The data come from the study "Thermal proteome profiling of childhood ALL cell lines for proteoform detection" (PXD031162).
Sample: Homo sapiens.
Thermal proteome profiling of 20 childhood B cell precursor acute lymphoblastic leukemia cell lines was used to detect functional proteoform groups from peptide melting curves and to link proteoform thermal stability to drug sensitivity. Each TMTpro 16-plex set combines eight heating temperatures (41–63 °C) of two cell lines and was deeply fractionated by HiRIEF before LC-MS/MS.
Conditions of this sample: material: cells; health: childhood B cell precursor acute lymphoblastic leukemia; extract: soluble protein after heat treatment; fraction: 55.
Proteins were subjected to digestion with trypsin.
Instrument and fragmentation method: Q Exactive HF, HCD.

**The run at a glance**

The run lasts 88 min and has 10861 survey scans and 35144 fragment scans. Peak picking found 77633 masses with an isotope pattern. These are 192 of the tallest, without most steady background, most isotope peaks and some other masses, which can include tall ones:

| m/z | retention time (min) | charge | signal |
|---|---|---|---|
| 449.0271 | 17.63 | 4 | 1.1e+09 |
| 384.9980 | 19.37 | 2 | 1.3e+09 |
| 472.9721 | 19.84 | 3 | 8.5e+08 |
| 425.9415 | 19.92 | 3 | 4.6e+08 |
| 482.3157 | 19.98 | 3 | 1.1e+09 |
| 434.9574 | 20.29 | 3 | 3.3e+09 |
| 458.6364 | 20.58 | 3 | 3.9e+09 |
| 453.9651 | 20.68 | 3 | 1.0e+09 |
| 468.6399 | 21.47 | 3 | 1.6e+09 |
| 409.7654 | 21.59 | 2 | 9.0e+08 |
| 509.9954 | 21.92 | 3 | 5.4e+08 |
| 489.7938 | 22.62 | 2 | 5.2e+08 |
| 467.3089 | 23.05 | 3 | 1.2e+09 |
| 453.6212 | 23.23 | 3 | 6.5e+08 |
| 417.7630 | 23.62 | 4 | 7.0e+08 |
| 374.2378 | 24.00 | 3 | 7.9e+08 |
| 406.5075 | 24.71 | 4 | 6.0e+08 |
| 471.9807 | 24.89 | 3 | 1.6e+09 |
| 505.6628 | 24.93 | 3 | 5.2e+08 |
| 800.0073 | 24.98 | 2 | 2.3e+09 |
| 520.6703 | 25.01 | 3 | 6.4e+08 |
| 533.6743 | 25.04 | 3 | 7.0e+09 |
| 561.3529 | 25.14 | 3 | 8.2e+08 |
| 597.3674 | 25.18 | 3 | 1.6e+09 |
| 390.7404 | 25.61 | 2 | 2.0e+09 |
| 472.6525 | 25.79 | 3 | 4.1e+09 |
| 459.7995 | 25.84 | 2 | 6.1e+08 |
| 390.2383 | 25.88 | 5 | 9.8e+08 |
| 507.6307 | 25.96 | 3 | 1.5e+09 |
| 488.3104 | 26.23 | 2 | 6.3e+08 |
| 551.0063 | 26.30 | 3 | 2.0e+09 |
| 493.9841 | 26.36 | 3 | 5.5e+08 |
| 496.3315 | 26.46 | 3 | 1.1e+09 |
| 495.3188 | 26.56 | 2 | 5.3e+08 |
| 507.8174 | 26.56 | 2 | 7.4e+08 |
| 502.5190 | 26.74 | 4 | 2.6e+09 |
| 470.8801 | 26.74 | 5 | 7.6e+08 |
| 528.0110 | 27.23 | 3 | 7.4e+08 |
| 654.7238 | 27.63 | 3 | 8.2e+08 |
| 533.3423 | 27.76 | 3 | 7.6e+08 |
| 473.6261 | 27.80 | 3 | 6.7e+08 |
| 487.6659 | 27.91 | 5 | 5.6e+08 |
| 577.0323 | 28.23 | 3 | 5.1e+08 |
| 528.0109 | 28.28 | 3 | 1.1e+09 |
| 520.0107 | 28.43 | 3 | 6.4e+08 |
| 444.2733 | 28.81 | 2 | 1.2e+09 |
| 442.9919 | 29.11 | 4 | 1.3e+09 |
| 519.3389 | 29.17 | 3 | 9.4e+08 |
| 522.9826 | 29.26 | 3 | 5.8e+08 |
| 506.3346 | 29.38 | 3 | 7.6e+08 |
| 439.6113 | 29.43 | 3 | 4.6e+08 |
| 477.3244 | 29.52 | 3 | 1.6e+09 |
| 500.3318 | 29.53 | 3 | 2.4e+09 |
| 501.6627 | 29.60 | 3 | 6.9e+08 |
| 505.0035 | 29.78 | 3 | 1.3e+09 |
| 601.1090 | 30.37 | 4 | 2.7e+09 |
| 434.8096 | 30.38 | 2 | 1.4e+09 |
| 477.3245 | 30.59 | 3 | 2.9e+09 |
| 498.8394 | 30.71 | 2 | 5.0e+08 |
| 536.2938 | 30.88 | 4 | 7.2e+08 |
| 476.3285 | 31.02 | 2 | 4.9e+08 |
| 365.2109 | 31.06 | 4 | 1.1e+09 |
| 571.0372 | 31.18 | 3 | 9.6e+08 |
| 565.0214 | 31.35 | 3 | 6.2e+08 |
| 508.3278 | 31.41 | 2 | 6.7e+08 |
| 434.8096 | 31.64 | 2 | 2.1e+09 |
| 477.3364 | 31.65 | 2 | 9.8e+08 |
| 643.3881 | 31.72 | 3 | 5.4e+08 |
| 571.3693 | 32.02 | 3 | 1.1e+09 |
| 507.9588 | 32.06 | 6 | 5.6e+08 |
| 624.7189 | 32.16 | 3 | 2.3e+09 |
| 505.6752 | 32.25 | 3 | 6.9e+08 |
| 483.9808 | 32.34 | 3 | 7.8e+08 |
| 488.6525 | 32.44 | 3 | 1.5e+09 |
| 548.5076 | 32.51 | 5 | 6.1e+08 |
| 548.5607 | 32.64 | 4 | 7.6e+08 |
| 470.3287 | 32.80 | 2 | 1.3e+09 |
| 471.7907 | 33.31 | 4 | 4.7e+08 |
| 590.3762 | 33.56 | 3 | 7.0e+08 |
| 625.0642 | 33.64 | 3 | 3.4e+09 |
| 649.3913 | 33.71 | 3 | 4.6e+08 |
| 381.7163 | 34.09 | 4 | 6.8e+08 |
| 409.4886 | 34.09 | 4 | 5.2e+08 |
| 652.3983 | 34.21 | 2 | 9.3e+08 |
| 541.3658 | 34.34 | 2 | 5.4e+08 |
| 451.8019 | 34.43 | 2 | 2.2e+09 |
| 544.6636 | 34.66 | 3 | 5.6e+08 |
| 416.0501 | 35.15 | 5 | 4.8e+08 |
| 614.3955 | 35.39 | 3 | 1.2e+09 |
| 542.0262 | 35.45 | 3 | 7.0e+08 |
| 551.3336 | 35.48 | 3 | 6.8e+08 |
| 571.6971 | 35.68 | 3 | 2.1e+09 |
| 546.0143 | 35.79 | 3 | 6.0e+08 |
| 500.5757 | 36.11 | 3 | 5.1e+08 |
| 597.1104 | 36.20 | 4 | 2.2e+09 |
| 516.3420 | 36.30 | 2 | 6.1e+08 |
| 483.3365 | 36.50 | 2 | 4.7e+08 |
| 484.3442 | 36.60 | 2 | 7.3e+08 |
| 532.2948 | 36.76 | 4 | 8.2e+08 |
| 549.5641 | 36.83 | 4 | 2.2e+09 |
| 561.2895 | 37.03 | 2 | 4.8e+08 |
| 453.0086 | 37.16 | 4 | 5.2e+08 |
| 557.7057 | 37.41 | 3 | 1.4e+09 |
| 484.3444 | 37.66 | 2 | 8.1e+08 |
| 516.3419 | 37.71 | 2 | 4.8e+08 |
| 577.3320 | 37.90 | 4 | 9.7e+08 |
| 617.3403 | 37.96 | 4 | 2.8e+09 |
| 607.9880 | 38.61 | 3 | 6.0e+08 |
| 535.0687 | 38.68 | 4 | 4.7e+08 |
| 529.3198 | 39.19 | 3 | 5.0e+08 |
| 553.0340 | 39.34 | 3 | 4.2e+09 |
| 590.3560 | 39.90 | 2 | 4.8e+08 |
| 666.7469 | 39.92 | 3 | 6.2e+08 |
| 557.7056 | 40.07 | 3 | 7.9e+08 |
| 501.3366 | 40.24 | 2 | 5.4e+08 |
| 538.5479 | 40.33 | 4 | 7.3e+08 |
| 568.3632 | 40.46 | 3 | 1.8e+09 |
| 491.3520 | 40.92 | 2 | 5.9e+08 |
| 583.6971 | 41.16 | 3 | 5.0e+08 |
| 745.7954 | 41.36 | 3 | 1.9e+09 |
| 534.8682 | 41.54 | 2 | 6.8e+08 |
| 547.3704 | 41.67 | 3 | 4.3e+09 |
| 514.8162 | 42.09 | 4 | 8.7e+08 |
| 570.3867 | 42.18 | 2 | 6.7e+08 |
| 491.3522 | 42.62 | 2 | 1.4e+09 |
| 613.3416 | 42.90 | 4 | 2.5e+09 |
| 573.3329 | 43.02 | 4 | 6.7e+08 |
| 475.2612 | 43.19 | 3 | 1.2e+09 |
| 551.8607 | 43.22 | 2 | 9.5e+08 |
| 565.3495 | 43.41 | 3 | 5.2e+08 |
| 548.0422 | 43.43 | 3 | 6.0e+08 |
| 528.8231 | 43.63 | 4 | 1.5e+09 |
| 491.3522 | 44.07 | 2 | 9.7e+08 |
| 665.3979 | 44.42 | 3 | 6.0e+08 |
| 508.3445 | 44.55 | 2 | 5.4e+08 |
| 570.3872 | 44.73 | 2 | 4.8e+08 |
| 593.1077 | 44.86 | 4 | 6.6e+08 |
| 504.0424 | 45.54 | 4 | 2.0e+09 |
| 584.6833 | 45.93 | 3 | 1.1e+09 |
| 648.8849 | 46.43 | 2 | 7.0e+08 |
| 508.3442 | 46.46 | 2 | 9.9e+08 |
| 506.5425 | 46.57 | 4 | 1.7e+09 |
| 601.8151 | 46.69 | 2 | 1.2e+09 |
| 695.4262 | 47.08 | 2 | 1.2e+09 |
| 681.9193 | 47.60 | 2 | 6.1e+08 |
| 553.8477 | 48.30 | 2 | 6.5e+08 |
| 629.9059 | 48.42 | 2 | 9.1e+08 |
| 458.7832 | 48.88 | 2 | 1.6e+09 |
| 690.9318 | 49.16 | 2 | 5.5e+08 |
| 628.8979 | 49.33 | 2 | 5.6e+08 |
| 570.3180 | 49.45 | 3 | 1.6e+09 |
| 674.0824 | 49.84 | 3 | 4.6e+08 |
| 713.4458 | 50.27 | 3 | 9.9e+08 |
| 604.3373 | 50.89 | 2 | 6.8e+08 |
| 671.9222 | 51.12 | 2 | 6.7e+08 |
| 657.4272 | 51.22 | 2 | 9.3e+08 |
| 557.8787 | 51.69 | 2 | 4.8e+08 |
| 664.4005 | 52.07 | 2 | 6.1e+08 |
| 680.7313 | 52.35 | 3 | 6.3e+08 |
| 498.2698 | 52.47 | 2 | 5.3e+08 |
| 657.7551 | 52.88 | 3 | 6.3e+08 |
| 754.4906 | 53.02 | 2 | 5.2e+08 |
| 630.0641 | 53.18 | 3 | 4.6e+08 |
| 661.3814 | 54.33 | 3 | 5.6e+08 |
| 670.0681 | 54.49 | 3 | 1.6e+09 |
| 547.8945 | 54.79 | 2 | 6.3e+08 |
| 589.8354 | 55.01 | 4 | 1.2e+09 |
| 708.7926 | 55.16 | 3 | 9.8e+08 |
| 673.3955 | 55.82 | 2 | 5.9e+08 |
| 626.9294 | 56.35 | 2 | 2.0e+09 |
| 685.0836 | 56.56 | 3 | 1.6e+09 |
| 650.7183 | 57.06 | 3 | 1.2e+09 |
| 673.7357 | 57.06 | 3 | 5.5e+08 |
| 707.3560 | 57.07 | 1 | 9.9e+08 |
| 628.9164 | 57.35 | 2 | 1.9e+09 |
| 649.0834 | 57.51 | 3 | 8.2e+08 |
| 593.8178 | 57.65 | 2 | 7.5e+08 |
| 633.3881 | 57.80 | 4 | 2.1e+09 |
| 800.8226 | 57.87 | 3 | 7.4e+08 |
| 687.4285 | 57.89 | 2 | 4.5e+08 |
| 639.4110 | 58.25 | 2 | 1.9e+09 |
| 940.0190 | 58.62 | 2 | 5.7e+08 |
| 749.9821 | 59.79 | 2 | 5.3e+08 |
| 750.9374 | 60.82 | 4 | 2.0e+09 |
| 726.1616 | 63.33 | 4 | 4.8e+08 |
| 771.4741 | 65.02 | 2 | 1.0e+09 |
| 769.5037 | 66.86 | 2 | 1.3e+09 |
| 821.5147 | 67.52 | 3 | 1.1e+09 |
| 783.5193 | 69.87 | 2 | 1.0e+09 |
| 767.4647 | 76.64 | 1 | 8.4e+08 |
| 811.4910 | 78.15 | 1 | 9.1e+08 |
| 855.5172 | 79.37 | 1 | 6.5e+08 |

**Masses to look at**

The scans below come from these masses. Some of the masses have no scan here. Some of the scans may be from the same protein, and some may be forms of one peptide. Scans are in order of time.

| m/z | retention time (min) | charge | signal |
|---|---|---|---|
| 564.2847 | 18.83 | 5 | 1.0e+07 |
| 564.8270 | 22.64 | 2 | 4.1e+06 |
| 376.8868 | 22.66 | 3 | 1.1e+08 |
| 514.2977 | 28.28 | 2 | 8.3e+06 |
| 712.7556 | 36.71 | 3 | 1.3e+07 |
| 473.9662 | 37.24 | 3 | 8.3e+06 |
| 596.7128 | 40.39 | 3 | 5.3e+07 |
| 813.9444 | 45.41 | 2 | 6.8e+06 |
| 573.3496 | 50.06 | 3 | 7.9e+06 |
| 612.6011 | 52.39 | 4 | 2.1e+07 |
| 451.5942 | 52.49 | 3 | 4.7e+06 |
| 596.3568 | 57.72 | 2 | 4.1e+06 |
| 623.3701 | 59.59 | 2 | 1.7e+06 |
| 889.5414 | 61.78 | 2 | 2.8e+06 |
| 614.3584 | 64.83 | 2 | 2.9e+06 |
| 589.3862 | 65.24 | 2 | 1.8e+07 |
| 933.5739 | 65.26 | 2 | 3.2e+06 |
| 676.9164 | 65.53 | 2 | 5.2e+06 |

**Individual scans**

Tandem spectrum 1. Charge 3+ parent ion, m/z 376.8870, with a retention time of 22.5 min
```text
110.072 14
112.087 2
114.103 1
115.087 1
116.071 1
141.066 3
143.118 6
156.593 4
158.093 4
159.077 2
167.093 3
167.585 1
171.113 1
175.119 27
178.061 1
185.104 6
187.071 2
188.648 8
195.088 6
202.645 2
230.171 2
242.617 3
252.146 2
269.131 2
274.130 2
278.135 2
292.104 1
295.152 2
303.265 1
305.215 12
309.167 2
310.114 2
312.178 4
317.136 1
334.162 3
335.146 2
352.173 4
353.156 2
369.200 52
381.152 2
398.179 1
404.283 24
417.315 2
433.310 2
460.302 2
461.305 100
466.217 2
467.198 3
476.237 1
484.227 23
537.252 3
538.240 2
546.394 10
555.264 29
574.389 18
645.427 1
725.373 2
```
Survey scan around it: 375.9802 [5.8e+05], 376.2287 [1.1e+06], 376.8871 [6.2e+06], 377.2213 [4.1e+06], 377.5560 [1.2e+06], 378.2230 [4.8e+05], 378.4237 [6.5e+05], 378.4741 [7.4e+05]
Proposed peptides:
1) (tmtpro)-VGIADGHR - 99%
Interpreted peaks: 175.119 y1, 312.178 y2, 156.593 y2++, 369.200 y3, 185.104 y3++, 484.227 y4, 242.617 y4++, 555.264 y5, 278.135 y5++, 725.373 y7, 404.283 b1, 461.305 b2, 574.389 b3, 645.427 b4, 158.093 y1-NH3, 295.152 y2-NH3, 352.173 y3-NH3, 466.217 y4-H2O, 467.198 y4-NH3, 537.252 y5-H2O, 538.240 y5-NH3, 269.131 y5-H2O++, 433.310 a2, 546.394 a3, 143.118 GI-CO internal, 159.077 AD-CO internal, 167.093 GH-CO internal, 171.113 GI internal, 187.071 AD internal, 195.088 GH internal, 310.114 DGH internal, 381.152 ADGH internal, 110.072 H immonium, 112.087 R-NH3 immonium, 305.215 whole tag

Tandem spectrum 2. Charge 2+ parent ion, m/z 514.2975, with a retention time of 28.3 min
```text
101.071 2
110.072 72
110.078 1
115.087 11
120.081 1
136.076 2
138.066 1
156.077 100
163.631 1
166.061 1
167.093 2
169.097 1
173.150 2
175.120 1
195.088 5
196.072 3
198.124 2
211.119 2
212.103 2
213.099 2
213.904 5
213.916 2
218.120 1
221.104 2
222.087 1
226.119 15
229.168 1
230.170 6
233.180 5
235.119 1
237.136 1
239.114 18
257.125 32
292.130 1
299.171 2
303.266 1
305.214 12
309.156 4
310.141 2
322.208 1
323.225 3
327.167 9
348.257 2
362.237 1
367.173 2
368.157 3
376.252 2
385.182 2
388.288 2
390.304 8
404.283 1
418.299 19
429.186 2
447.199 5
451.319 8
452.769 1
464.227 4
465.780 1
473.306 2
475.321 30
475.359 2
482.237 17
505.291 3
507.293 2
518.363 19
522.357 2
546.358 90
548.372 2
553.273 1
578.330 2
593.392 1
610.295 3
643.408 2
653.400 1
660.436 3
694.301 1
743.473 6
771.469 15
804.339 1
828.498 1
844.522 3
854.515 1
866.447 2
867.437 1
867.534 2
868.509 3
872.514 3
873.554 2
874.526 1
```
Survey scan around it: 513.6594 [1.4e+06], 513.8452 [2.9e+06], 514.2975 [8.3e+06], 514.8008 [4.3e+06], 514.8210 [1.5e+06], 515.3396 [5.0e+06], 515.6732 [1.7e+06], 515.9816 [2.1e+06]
Proposed peptides:
1) (tmtpro)-LGAPQTH - 99%
Interpreted peaks: 156.077 y1, 257.125 y2, 385.182 y3, 482.237 y4, 553.273 y5, 610.295 y6, 418.299 b1, 475.321 b2, 546.358 b3, 643.408 b4, 771.469 b5, 872.514 b6, 138.066 y1-H2O, 239.114 y2-H2O, 367.173 y3-H2O, 368.157 y3-NH3, 464.227 y4-H2O, 390.304 a1, 518.363 a3, 743.473 a5, 844.522 a6, 505.291 prec-H2O++, 169.097 AP internal, 198.124 PQ-CO internal, 226.119 PQ internal, 309.156 PQT-H2O internal, 327.167 PQT internal, 101.071 Q immonium, 110.072 H immonium, 305.214 whole tag

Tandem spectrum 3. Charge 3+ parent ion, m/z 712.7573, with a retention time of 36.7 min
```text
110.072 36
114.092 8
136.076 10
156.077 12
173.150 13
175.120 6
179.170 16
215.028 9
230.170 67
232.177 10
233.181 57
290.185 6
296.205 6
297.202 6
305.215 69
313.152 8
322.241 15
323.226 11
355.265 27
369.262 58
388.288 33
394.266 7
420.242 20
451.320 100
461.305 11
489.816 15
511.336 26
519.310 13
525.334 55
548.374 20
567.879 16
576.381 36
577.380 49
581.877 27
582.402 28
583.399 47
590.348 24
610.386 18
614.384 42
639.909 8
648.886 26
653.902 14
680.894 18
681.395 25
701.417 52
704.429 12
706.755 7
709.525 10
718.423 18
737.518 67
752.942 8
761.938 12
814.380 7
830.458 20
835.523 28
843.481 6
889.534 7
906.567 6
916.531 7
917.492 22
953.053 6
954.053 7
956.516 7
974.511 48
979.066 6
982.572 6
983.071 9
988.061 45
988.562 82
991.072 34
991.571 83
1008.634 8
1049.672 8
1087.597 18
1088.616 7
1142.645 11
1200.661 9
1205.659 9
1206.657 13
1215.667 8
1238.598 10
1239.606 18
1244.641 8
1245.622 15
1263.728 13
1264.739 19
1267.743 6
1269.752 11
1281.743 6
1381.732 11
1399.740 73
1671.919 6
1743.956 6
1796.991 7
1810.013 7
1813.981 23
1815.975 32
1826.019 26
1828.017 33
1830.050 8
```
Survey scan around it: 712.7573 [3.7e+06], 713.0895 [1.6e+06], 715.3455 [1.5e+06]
Proposed peptides:
1) (tmtpro)-K(tmtpro)PSGALGSESYK(tmtpro) - 99%
Interpreted peaks: 451.320 y1, 614.384 y2, 701.417 y3, 830.458 y4, 917.492 y5, 974.511 y6, 1087.597 y7, 1399.740 y11, 737.518 b1, 369.262 b1++, 461.305 b3++, 489.816 b4++, 525.334 b5++, 581.877 b6++, 610.386 b7++, 653.902 b8++, 718.423 b9++, 761.938 b10++, 1381.732 y11-H2O, 752.942 b10-H2O++, 709.525 a1, 706.755 prec-H2O+++, 313.152 PSGA internal, 136.076 Y immonium, 305.215 whole tag

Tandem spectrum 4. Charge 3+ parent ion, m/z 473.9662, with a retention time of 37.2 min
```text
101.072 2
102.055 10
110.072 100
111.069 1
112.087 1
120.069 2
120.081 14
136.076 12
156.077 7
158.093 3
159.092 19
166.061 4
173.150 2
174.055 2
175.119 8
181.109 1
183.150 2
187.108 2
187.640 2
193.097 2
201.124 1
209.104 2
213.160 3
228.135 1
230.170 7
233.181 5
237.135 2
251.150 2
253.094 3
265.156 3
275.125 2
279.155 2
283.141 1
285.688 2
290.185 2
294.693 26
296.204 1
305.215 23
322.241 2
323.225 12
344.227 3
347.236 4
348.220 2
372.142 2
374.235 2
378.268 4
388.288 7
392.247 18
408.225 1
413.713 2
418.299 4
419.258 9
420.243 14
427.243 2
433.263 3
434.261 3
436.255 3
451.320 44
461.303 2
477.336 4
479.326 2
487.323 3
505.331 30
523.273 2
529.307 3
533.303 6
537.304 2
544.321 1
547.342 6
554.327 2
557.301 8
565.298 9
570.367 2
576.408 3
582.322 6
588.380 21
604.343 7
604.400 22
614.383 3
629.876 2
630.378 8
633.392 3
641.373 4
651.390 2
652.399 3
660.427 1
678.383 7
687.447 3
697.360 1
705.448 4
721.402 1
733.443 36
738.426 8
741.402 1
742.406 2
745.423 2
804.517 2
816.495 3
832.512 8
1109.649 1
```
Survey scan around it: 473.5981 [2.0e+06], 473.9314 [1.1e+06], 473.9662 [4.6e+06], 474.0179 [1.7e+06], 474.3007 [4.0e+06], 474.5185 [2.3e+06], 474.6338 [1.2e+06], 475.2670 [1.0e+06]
Proposed peptides:
1) (tmtpro)-SLVEVHK(tmtpro) - 99%
Interpreted peaks: 451.320 y1, 588.380 y2, 294.693 y2++, 687.447 y3, 344.227 y3++, 816.495 y4, 392.247 b1, 505.331 b2, 604.400 b3, 733.443 b4, 832.512 b5, 570.367 y2-H2O, 487.323 b2-H2O, 477.336 a2, 576.408 a3, 705.448 a4, 804.517 a5, 213.160 LV internal, 237.135 VH internal, 102.055 E immonium, 110.072 H immonium, 305.215 whole tag

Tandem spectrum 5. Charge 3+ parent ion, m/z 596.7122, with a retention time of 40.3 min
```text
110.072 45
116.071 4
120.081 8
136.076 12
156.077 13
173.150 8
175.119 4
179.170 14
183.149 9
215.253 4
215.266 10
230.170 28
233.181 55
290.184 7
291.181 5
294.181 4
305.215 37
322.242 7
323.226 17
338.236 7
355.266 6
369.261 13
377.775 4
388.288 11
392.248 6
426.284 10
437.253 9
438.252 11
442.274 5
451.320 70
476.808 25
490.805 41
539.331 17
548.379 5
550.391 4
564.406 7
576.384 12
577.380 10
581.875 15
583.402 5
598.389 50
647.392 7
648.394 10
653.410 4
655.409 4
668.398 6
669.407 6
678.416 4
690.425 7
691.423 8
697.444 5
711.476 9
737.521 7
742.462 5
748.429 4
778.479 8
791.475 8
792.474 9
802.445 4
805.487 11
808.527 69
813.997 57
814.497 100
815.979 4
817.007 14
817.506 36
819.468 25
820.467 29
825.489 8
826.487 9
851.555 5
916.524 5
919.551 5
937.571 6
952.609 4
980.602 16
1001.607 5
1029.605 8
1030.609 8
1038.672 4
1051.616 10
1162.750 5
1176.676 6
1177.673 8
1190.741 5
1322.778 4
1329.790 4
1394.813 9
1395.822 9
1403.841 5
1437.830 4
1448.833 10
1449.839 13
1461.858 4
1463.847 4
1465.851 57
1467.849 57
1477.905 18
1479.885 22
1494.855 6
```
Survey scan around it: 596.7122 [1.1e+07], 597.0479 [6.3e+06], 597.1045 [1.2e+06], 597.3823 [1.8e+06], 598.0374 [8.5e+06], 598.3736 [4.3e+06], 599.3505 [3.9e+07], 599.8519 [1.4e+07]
Proposed peptides:
1) (tmtpro)-K(tmtpro)NEPIFK(tmtpro) - 99%
Interpreted peaks: 451.320 y1, 598.389 y2, 711.476 y3, 808.527 y4, 937.571 y5, 1051.616 y6, 737.521 b1, 369.261 b1++, 851.555 b2, 426.284 b2++, 980.602 b3, 490.805 b3++, 539.331 b4++, 1190.741 b5, 669.407 b6++, 291.181 y2-NH3++, 919.551 y5-H2O, 952.609 a3, 1162.750 a5, 120.081 F immonium, 305.215 whole tag

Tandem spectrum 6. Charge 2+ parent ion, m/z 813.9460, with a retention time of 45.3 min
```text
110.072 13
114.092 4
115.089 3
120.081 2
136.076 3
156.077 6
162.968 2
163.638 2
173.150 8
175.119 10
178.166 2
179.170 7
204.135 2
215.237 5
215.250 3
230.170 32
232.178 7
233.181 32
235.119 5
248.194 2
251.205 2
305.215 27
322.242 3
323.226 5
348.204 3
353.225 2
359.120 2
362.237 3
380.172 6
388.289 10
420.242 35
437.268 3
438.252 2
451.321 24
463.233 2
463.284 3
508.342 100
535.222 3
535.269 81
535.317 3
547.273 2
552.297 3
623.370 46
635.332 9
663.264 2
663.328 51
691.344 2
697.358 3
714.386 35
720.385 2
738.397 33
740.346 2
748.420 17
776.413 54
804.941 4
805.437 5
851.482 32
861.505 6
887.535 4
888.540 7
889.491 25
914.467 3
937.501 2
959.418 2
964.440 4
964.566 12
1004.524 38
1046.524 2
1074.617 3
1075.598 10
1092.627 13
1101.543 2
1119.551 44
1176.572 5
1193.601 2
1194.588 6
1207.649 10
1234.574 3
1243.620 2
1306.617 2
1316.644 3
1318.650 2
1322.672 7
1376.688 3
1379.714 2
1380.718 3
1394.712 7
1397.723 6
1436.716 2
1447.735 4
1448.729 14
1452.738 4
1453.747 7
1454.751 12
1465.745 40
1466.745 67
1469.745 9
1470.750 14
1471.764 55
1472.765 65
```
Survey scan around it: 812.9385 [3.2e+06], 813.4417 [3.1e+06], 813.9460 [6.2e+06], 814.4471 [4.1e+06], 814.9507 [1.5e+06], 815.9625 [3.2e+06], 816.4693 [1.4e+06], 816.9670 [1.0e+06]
Proposed peptides:
1) (tmtpro)-DDQLLDDGK(tmtpro) - 99%
Interpreted peaks: 451.321 y1, 508.342 y2, 623.370 y3, 738.397 y4, 851.482 y5, 964.566 y6, 1092.627 y7, 1207.649 y8, 420.242 b1, 535.269 b2, 663.328 b3, 776.413 b4, 889.491 b5, 1004.524 b6, 1119.551 b7, 1176.572 b8, 720.385 y4-H2O, 1074.617 y7-H2O, 1075.598 y7-NH3, 1101.543 b7-H2O, 635.332 a3, 748.420 a4, 861.505 a5, 804.941 prec-H2O++, 805.437 prec-NH3++, 305.215 whole tag

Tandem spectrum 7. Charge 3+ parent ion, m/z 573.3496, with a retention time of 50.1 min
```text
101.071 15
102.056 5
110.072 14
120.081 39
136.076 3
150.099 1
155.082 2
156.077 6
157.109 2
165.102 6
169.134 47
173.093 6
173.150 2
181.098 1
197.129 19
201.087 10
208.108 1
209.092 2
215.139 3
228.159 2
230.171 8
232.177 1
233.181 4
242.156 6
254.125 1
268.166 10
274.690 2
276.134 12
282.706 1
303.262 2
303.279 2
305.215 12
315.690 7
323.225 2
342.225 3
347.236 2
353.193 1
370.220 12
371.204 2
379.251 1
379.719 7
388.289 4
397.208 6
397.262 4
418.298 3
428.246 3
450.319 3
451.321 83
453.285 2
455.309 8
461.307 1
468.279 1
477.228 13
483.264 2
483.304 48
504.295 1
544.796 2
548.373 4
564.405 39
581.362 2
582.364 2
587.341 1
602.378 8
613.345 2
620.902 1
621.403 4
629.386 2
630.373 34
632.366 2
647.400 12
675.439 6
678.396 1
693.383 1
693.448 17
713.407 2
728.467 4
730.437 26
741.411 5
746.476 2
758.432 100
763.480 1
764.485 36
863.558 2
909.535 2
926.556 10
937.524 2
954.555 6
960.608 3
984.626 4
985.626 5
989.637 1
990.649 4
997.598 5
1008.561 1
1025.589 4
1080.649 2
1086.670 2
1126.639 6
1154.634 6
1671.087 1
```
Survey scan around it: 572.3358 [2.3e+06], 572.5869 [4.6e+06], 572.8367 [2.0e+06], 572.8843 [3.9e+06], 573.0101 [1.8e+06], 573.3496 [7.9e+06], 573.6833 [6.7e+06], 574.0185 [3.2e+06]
Proposed peptides:
1) RNVIFQPVAELK(tmtpro) - 99%
Interpreted peaks: 451.321 y1, 564.405 y2, 282.706 y2++, 693.448 y3, 764.485 y4, 863.558 y5, 960.608 y6, 370.220 b3, 483.304 b4, 242.156 b4++, 630.373 b5, 315.690 b5++, 758.432 b6, 379.719 b6++, 428.246 b7++, 954.555 b8, 1025.589 b9, 1154.634 b10, 675.439 y3-H2O, 746.476 y4-H2O, 254.125 b2-NH3, 353.193 b3-NH3, 613.345 b5-NH3, 741.411 b6-NH3, 371.204 b6-NH3++, 937.524 b8-NH3, 1008.561 b9-NH3, 504.295 b9-H2O++, 342.225 a3, 455.309 a4, 602.378 a5, 730.437 a6, 926.556 a8, 997.598 a9, 1126.639 a10, 169.134 PV-CO internal, 173.093 AE-CO internal, 197.129 PV internal, 201.087 AE internal, 268.166 PVA internal, 276.134 FQ internal, 397.208 PVAE internal, 101.071 Q immonium, 102.056 E immonium, 120.081 F immonium, 305.215 whole tag

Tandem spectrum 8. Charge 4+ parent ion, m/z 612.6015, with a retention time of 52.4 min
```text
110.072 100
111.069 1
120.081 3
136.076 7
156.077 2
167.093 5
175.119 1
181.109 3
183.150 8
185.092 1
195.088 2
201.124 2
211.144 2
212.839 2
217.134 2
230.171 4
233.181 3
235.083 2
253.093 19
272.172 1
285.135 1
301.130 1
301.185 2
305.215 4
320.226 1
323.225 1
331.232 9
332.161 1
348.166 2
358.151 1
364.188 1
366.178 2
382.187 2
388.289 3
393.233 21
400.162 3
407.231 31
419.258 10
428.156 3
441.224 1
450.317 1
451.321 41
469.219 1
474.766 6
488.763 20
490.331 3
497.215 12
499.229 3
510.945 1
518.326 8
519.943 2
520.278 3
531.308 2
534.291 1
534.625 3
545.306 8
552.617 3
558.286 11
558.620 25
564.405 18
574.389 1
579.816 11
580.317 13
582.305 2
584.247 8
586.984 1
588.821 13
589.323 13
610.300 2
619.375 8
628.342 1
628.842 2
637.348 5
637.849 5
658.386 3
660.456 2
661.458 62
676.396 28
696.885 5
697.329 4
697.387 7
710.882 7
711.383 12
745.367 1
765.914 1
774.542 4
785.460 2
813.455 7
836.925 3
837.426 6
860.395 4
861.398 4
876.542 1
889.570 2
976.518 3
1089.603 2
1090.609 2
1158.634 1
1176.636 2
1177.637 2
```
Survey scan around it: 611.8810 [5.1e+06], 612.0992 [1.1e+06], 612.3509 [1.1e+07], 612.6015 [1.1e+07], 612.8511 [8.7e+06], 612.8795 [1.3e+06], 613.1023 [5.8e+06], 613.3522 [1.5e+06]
Proposed peptides:
1) (tmtpro)-NVTGHYISPFHDIPLK(tmtpro) at M+1 - 99%
Interpreted peaks: 451.321 y1, 564.405 y2, 661.458 y3, 331.232 y3++, 774.542 y4, 889.570 y5, 419.258 b1, 518.326 b2, 619.375 b3, 676.396 b4, 813.455 b5, 407.231 b5++, 976.518 b6, 488.763 b6++, 1089.603 b7, 545.306 b7++, 1176.636 b8, 588.821 b8++, 637.348 b9++, 710.882 b10++, 519.943 b11+++, 836.925 b12++, 558.286 b12+++, 658.386 b4-H2O, 1158.634 b8-H2O, 579.816 b8-H2O++, 490.331 a2, 785.460 a5, 167.093 GH-CO internal, 183.150 IP-CO internal, 185.092 SP internal, 195.088 GH internal, 201.124 VT internal, 211.144 IP internal, 253.093 HD internal, 285.135 FH internal, 301.130 HY internal, 332.161 SPF internal, 358.151 GHY internal, 364.188 YIS internal, 366.178 HDI internal, 382.187 PFH internal, 400.162 FHD internal, 469.219 SPFH internal, 497.215 PFHD internal, 610.300 PFHDI internal, 110.072 H immonium, 120.081 F immonium, 136.076 Y immonium, 305.215 whole tag, 520.278 b11+++ M+1, 558.620 b12+++ M+1, 580.317 b8-H2O++ M+1, 589.323 b8++ M+1, 637.849 b9++ M+1, 711.383 b10++ M+1, 837.426 b12++ M+1, 1090.609 b7 M+1, 1177.637 b8 M+1

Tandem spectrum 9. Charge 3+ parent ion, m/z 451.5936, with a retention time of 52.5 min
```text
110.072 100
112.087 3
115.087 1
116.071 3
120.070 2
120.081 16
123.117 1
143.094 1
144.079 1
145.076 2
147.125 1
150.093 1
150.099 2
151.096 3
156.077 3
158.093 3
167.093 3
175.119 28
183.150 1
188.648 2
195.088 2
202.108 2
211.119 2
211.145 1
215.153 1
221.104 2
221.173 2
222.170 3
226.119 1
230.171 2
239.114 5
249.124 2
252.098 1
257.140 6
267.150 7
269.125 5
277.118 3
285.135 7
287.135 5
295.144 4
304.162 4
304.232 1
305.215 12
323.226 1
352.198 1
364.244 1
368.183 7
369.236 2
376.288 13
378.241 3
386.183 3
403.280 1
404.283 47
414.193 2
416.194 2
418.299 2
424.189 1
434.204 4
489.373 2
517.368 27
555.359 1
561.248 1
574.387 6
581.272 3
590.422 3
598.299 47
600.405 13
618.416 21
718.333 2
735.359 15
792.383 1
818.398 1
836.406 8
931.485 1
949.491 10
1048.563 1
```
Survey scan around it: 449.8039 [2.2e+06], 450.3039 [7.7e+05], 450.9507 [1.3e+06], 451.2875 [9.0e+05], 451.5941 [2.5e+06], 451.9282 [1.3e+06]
Proposed peptides:
1) (tmtpro)-VLTHFFER - 99%
Interpreted peaks: 175.119 y1, 304.162 y2, 226.119 y3++, 598.299 y4, 735.359 y5, 368.183 y5++, 836.406 y6, 949.491 y7, 404.283 b1, 517.368 b2, 618.416 b3, 378.241 b4++, 158.093 y1-NH3, 287.135 y2-NH3, 434.204 y3-NH3, 581.272 y4-NH3, 718.333 y5-NH3, 818.398 y6-H2O, 931.485 y7-H2O, 600.405 b3-H2O, 369.236 b4-H2O++, 376.288 a1, 489.373 a2, 590.422 a3, 211.119 TH-CO internal, 221.104 TH-H2O internal, 239.114 TH internal, 249.124 FE-CO internal, 257.140 HF-CO internal, 267.150 FF-CO internal, 277.118 FE internal, 285.135 HF internal, 295.144 FF internal, 352.198 LTH internal, 386.183 THF internal, 424.189 FFE internal, 561.248 HFFE internal, 110.072 H immonium, 112.087 R-NH3 immonium, 120.081 F immonium, 305.215 whole tag

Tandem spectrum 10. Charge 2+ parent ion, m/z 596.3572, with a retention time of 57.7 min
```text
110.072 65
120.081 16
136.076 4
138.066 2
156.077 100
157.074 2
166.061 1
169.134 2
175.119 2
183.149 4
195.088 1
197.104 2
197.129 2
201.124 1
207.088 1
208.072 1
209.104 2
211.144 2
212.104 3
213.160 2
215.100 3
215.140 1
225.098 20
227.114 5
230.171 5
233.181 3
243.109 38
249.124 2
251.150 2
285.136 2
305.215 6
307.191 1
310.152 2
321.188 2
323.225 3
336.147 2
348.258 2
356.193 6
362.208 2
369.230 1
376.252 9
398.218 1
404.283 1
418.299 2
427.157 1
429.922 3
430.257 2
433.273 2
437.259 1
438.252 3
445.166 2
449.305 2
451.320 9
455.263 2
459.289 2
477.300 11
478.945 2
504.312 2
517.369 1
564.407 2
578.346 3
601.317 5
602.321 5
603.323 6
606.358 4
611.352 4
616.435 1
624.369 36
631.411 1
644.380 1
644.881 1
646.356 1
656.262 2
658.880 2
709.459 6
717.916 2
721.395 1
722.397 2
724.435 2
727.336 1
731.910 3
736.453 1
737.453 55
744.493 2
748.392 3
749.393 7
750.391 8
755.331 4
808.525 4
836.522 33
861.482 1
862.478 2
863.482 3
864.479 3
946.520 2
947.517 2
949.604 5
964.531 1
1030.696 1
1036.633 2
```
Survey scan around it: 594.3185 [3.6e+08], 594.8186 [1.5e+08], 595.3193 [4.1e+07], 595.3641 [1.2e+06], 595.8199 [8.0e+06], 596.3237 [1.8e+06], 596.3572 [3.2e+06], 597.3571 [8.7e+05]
Proposed peptides: no peptide assigned

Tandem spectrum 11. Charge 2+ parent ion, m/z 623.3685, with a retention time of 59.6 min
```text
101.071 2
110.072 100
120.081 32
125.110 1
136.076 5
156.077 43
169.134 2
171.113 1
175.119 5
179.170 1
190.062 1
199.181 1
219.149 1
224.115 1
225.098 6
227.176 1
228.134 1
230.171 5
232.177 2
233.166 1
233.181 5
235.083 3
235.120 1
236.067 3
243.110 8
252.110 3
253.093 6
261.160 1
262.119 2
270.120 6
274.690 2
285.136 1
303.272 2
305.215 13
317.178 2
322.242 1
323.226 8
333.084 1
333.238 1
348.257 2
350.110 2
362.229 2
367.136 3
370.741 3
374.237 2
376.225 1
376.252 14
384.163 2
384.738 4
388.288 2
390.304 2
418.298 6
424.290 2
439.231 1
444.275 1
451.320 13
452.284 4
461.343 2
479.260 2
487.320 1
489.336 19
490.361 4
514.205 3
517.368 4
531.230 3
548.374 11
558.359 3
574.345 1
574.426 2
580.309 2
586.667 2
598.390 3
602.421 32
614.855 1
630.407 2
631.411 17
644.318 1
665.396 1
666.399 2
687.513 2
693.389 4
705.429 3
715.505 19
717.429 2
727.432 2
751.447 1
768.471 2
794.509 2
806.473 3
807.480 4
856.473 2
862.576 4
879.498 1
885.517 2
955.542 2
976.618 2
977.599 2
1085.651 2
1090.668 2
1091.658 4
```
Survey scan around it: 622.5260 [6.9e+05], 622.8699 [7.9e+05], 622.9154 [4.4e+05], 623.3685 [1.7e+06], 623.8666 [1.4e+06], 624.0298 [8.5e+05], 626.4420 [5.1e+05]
Proposed peptides:
1) (tmtpro)-AILIFNNH - 99%
Interpreted peaks: 156.077 y1, 270.120 y2, 384.163 y3, 531.230 y4, 644.318 y5, 376.252 b1, 489.336 b2, 602.421 b3, 715.505 b4, 862.576 b5, 976.618 b6, 1090.668 b7, 252.110 y2-H2O, 253.093 y2-NH3, 367.136 y3-NH3, 514.205 y4-NH3, 348.257 a1, 461.343 a2, 574.426 a3, 687.513 a4, 614.855 prec-NH3++, 199.181 IL-CO internal, 227.176 IL internal, 233.166 IF-CO internal, 261.160 IF internal, 262.119 FN internal, 110.072 H immonium, 120.081 F immonium, 305.215 whole tag

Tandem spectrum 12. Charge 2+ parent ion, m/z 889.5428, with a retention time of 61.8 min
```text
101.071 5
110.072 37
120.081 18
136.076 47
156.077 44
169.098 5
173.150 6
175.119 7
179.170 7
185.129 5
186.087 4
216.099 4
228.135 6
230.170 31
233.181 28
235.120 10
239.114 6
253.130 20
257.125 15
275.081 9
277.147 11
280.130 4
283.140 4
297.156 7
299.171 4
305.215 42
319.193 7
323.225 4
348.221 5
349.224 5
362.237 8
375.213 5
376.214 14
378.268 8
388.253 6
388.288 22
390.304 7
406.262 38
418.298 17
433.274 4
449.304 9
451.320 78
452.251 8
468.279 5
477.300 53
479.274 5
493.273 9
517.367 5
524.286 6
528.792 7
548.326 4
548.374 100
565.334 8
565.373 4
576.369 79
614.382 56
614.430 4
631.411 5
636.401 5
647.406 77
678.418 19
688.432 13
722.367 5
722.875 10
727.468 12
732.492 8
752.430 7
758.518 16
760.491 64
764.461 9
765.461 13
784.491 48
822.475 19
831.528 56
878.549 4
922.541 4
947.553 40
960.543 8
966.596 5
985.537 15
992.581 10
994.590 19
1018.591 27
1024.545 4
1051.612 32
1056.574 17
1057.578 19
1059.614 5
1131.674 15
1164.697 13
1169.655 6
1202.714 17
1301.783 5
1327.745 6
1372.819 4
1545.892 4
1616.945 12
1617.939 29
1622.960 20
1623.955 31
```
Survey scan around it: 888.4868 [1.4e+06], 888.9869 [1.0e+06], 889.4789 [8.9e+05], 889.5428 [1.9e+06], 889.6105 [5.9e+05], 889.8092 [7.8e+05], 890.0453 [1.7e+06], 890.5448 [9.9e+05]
Proposed peptides:
1) (tmtpro)-TAVALAYGIYK(tmtpro) - 99%
Interpreted peaks: 451.320 y1, 614.382 y2, 727.468 y3, 784.491 y4, 947.553 y5, 1018.591 y6, 1131.674 y7, 1202.714 y8, 1301.783 y9, 1372.819 y10, 406.262 b1, 477.300 b2, 576.369 b3, 647.406 b4, 760.491 b5, 831.528 b6, 994.590 b7, 1051.612 b8, 1164.697 b9, 378.268 a1, 449.304 a2, 548.374 a3, 732.492 a5, 966.596 a7, 185.129 AL internal, 136.076 Y immonium, 305.215 whole tag

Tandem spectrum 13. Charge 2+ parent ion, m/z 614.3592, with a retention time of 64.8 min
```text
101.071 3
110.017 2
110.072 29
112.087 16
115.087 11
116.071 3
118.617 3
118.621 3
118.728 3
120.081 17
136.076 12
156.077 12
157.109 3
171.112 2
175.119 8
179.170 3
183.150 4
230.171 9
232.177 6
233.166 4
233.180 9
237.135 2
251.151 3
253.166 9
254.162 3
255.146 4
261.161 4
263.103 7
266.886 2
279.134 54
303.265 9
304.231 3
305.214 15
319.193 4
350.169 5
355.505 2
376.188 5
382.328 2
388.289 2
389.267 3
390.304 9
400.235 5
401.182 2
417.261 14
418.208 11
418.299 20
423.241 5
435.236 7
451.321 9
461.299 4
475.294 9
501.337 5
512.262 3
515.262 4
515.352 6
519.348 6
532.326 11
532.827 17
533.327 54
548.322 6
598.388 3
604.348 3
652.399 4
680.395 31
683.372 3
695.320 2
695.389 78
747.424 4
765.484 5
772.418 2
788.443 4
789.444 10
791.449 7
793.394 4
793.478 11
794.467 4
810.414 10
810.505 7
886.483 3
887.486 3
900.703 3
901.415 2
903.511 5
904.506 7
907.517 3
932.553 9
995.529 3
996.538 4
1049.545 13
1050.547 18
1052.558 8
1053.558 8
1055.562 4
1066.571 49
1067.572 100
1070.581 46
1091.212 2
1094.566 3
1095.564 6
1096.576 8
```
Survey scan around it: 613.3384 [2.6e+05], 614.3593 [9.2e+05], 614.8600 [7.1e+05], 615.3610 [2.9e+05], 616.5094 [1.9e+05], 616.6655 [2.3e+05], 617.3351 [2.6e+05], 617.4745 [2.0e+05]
Proposed peptides: unassigned

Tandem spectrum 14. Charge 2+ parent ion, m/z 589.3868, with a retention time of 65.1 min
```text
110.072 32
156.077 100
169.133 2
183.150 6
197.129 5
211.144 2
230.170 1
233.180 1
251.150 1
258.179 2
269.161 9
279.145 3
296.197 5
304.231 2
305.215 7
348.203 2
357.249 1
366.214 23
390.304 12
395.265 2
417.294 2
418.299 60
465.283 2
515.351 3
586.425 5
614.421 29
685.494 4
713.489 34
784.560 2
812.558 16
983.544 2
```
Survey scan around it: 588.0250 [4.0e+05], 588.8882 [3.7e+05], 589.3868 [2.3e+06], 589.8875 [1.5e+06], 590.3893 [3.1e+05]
Proposed peptides:
1) (tmtpro)-LPVVVPLH - 99%
Interpreted peaks: 156.077 y1, 269.161 y2, 366.214 y3, 465.283 y4, 418.299 b1, 515.351 b2, 614.421 b3, 713.489 b4, 812.558 b5, 251.150 y2-H2O, 348.203 y3-H2O, 390.304 a1, 586.425 a3, 685.494 a4, 784.560 a5, 169.133 PV-CO internal, 183.150 PL-CO internal, 197.129 PV internal, 211.144 PL internal, 296.197 PVV internal, 395.265 PVVV internal, 110.072 H immonium, 305.215 whole tag

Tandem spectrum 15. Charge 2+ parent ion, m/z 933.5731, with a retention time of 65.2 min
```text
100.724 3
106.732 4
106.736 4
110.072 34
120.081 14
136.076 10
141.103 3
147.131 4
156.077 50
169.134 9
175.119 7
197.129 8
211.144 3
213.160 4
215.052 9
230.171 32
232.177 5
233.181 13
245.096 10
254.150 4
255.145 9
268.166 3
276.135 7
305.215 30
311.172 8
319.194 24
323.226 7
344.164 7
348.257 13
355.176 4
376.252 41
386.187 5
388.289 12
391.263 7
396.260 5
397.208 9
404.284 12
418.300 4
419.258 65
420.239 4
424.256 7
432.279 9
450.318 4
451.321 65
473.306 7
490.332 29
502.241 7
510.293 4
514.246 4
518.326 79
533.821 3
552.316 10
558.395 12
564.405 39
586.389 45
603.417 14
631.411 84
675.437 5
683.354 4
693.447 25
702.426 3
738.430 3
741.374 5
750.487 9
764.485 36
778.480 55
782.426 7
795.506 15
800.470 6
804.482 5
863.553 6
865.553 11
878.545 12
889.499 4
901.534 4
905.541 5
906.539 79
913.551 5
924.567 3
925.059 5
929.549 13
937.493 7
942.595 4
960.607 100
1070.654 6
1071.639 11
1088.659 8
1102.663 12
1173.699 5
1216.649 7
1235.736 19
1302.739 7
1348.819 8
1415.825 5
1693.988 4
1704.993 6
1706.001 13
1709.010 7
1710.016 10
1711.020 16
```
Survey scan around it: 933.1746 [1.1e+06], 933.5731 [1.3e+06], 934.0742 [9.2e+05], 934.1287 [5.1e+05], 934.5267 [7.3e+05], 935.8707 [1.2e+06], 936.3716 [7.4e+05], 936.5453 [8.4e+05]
Relative to scan 7, this peptide measures about 148.10 Da heavier. Shared peaks include that scan's y1, y2, y3, y4, y5 and y6. Shifted by that mass: scan 7's b3 to 518.326 (b2 here), b4 to 631.411 (b3 here), b5 to 778.480 (b4 here), b6 to 906.539 (b5 here), b8 to 1102.663 (b7 here).
Proposed peptides:
1) (tmtpro)-NVIFQPVAELK(tmtpro) - 99%
Interpreted peaks: 451.321 y1, 564.405 y2, 693.447 y3, 764.485 y4, 863.553 y5, 432.279 y5++, 960.607 y6, 1088.659 y7, 1235.736 y8, 1348.819 y9, 419.258 b1, 518.326 b2, 631.411 b3, 778.480 b4, 906.539 b5, 1102.663 b7, 1173.699 b8, 1302.739 b9, 1415.825 b10, 675.437 y3-H2O, 942.595 y6-H2O, 1070.654 y7-H2O, 1071.639 y7-NH3, 391.263 a1, 490.332 a2, 603.417 a3, 750.487 a4, 878.545 a5, 924.567 prec-H2O++, 925.059 prec-NH3++, 169.134 PV-CO internal, 197.129 PV internal, 213.160 VI internal, 268.166 PVA internal, 276.135 FQ internal, 397.208 PVAE internal, 510.293 PVAEL internal, 120.081 F immonium, 305.215 whole tag

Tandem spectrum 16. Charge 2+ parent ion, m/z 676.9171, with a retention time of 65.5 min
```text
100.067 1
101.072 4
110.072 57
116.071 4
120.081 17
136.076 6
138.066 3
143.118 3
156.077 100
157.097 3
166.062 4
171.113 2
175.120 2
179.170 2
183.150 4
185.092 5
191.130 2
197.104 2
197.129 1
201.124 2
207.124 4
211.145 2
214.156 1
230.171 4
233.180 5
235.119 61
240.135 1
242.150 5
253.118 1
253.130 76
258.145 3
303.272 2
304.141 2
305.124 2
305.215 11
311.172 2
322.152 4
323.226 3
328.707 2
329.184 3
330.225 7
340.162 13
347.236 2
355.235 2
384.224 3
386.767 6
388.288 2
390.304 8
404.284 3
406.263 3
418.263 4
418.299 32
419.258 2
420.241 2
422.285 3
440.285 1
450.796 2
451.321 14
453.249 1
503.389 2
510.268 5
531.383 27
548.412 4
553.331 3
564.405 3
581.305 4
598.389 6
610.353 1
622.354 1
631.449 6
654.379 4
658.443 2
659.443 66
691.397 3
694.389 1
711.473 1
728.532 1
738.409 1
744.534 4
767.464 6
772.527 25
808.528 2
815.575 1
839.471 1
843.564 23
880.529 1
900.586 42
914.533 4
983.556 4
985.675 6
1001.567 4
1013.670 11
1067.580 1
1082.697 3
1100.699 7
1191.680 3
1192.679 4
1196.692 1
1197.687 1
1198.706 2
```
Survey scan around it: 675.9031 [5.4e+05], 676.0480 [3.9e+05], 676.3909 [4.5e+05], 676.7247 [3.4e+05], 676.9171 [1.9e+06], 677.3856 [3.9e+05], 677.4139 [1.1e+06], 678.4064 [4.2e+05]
Proposed peptides:
1) (tmtpro)-LLQIAGISPH - 99%
Interpreted peaks: 156.077 y1, 253.130 y2, 340.162 y3, 453.249 y4, 510.268 y5, 581.305 y6, 694.389 y7, 418.299 b1, 531.383 b2, 659.443 b3, 772.527 b4, 843.564 b5, 900.586 b6, 1013.670 b7, 1100.699 b8, 138.066 y1-H2O, 235.119 y2-H2O, 322.152 y3-H2O, 1082.697 b8-H2O, 390.304 a1, 503.389 a2, 631.449 a3, 744.534 a4, 985.675 a7, 143.118 GI-CO internal, 157.097 SP-CO internal, 171.113 GI internal, 185.092 SP internal, 201.124 IS internal, 214.156 LQ-CO internal, 240.135 GIS-H2O internal, 242.150 LQ internal, 258.145 GIS internal, 329.184 AGIS internal, 355.235 LQI internal, 101.072 Q immonium, 110.072 H immonium, 305.215 whole tag

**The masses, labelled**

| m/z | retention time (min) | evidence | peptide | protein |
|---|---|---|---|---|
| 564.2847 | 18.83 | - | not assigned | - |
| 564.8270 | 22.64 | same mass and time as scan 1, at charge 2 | (tmtpro)-VGIADGHR | PFKP |
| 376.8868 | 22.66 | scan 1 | (tmtpro)-VGIADGHR | PFKP |
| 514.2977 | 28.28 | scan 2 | (tmtpro)-LGAPQTH | EFHD2 (or a close relative) |
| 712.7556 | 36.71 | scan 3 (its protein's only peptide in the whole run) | (tmtpro)-K(tmtpro)PSGALGSESYK(tmtpro) | EHMT1 (rests on one peptide) |
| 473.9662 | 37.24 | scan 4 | (tmtpro)-SLVEVHK(tmtpro) | HSPA4 |
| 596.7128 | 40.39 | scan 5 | (tmtpro)-K(tmtpro)NEPIFK(tmtpro) | U2SURP |
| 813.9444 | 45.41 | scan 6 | (tmtpro)-DDQLLDDGK(tmtpro) | ELOB |
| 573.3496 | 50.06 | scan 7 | RNVIFQPVAELK(tmtpro) | PFKP |
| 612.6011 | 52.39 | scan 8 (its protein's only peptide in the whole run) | (tmtpro)-NVTGHYISPFHDIPLK(tmtpro) at M+1 | PPA2 (rests on one peptide) |
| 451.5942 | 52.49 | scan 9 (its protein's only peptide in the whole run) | (tmtpro)-VLTHFFER | PM20D2 (rests on one peptide) |
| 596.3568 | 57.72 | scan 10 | not assigned | - |
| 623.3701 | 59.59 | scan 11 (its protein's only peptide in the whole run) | (tmtpro)-AILIFNNH | AP3S1 (rests on one peptide) |
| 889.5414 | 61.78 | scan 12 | (tmtpro)-TAVALAYGIYK(tmtpro) | HSPA4 (or a close relative) |
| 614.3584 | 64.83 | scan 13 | not assigned | - |
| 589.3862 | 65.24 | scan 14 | (tmtpro)-LPVVVPLH | CLPX |
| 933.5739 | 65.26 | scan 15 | (tmtpro)-NVIFQPVAELK(tmtpro) | PFKP |
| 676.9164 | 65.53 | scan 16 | (tmtpro)-LLQIAGISPH | CLPX |

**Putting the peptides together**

- Scans 1, 7 and 15: 3 peptides of ATP-dependent 6-phosphofructokinase, platelet type (PFKP, Q01813). These scans cover residues 435-442 and 725-736 of its 784 residues.
- Scans 4 and 12: 2 peptides of Heat shock 70 kDa protein 4 (HSPA4, P34932). These scans cover residues 175-185 and 496-502 of its 840 residues. 1 of the peptides could also come from a close relative.
- Scans 14 and 16: 2 peptides of ATP-dependent clpX-like chaperone, mitochondrial (CLPX, O76031). These scans cover residues 240-249 and 500-507 of its 633 residues.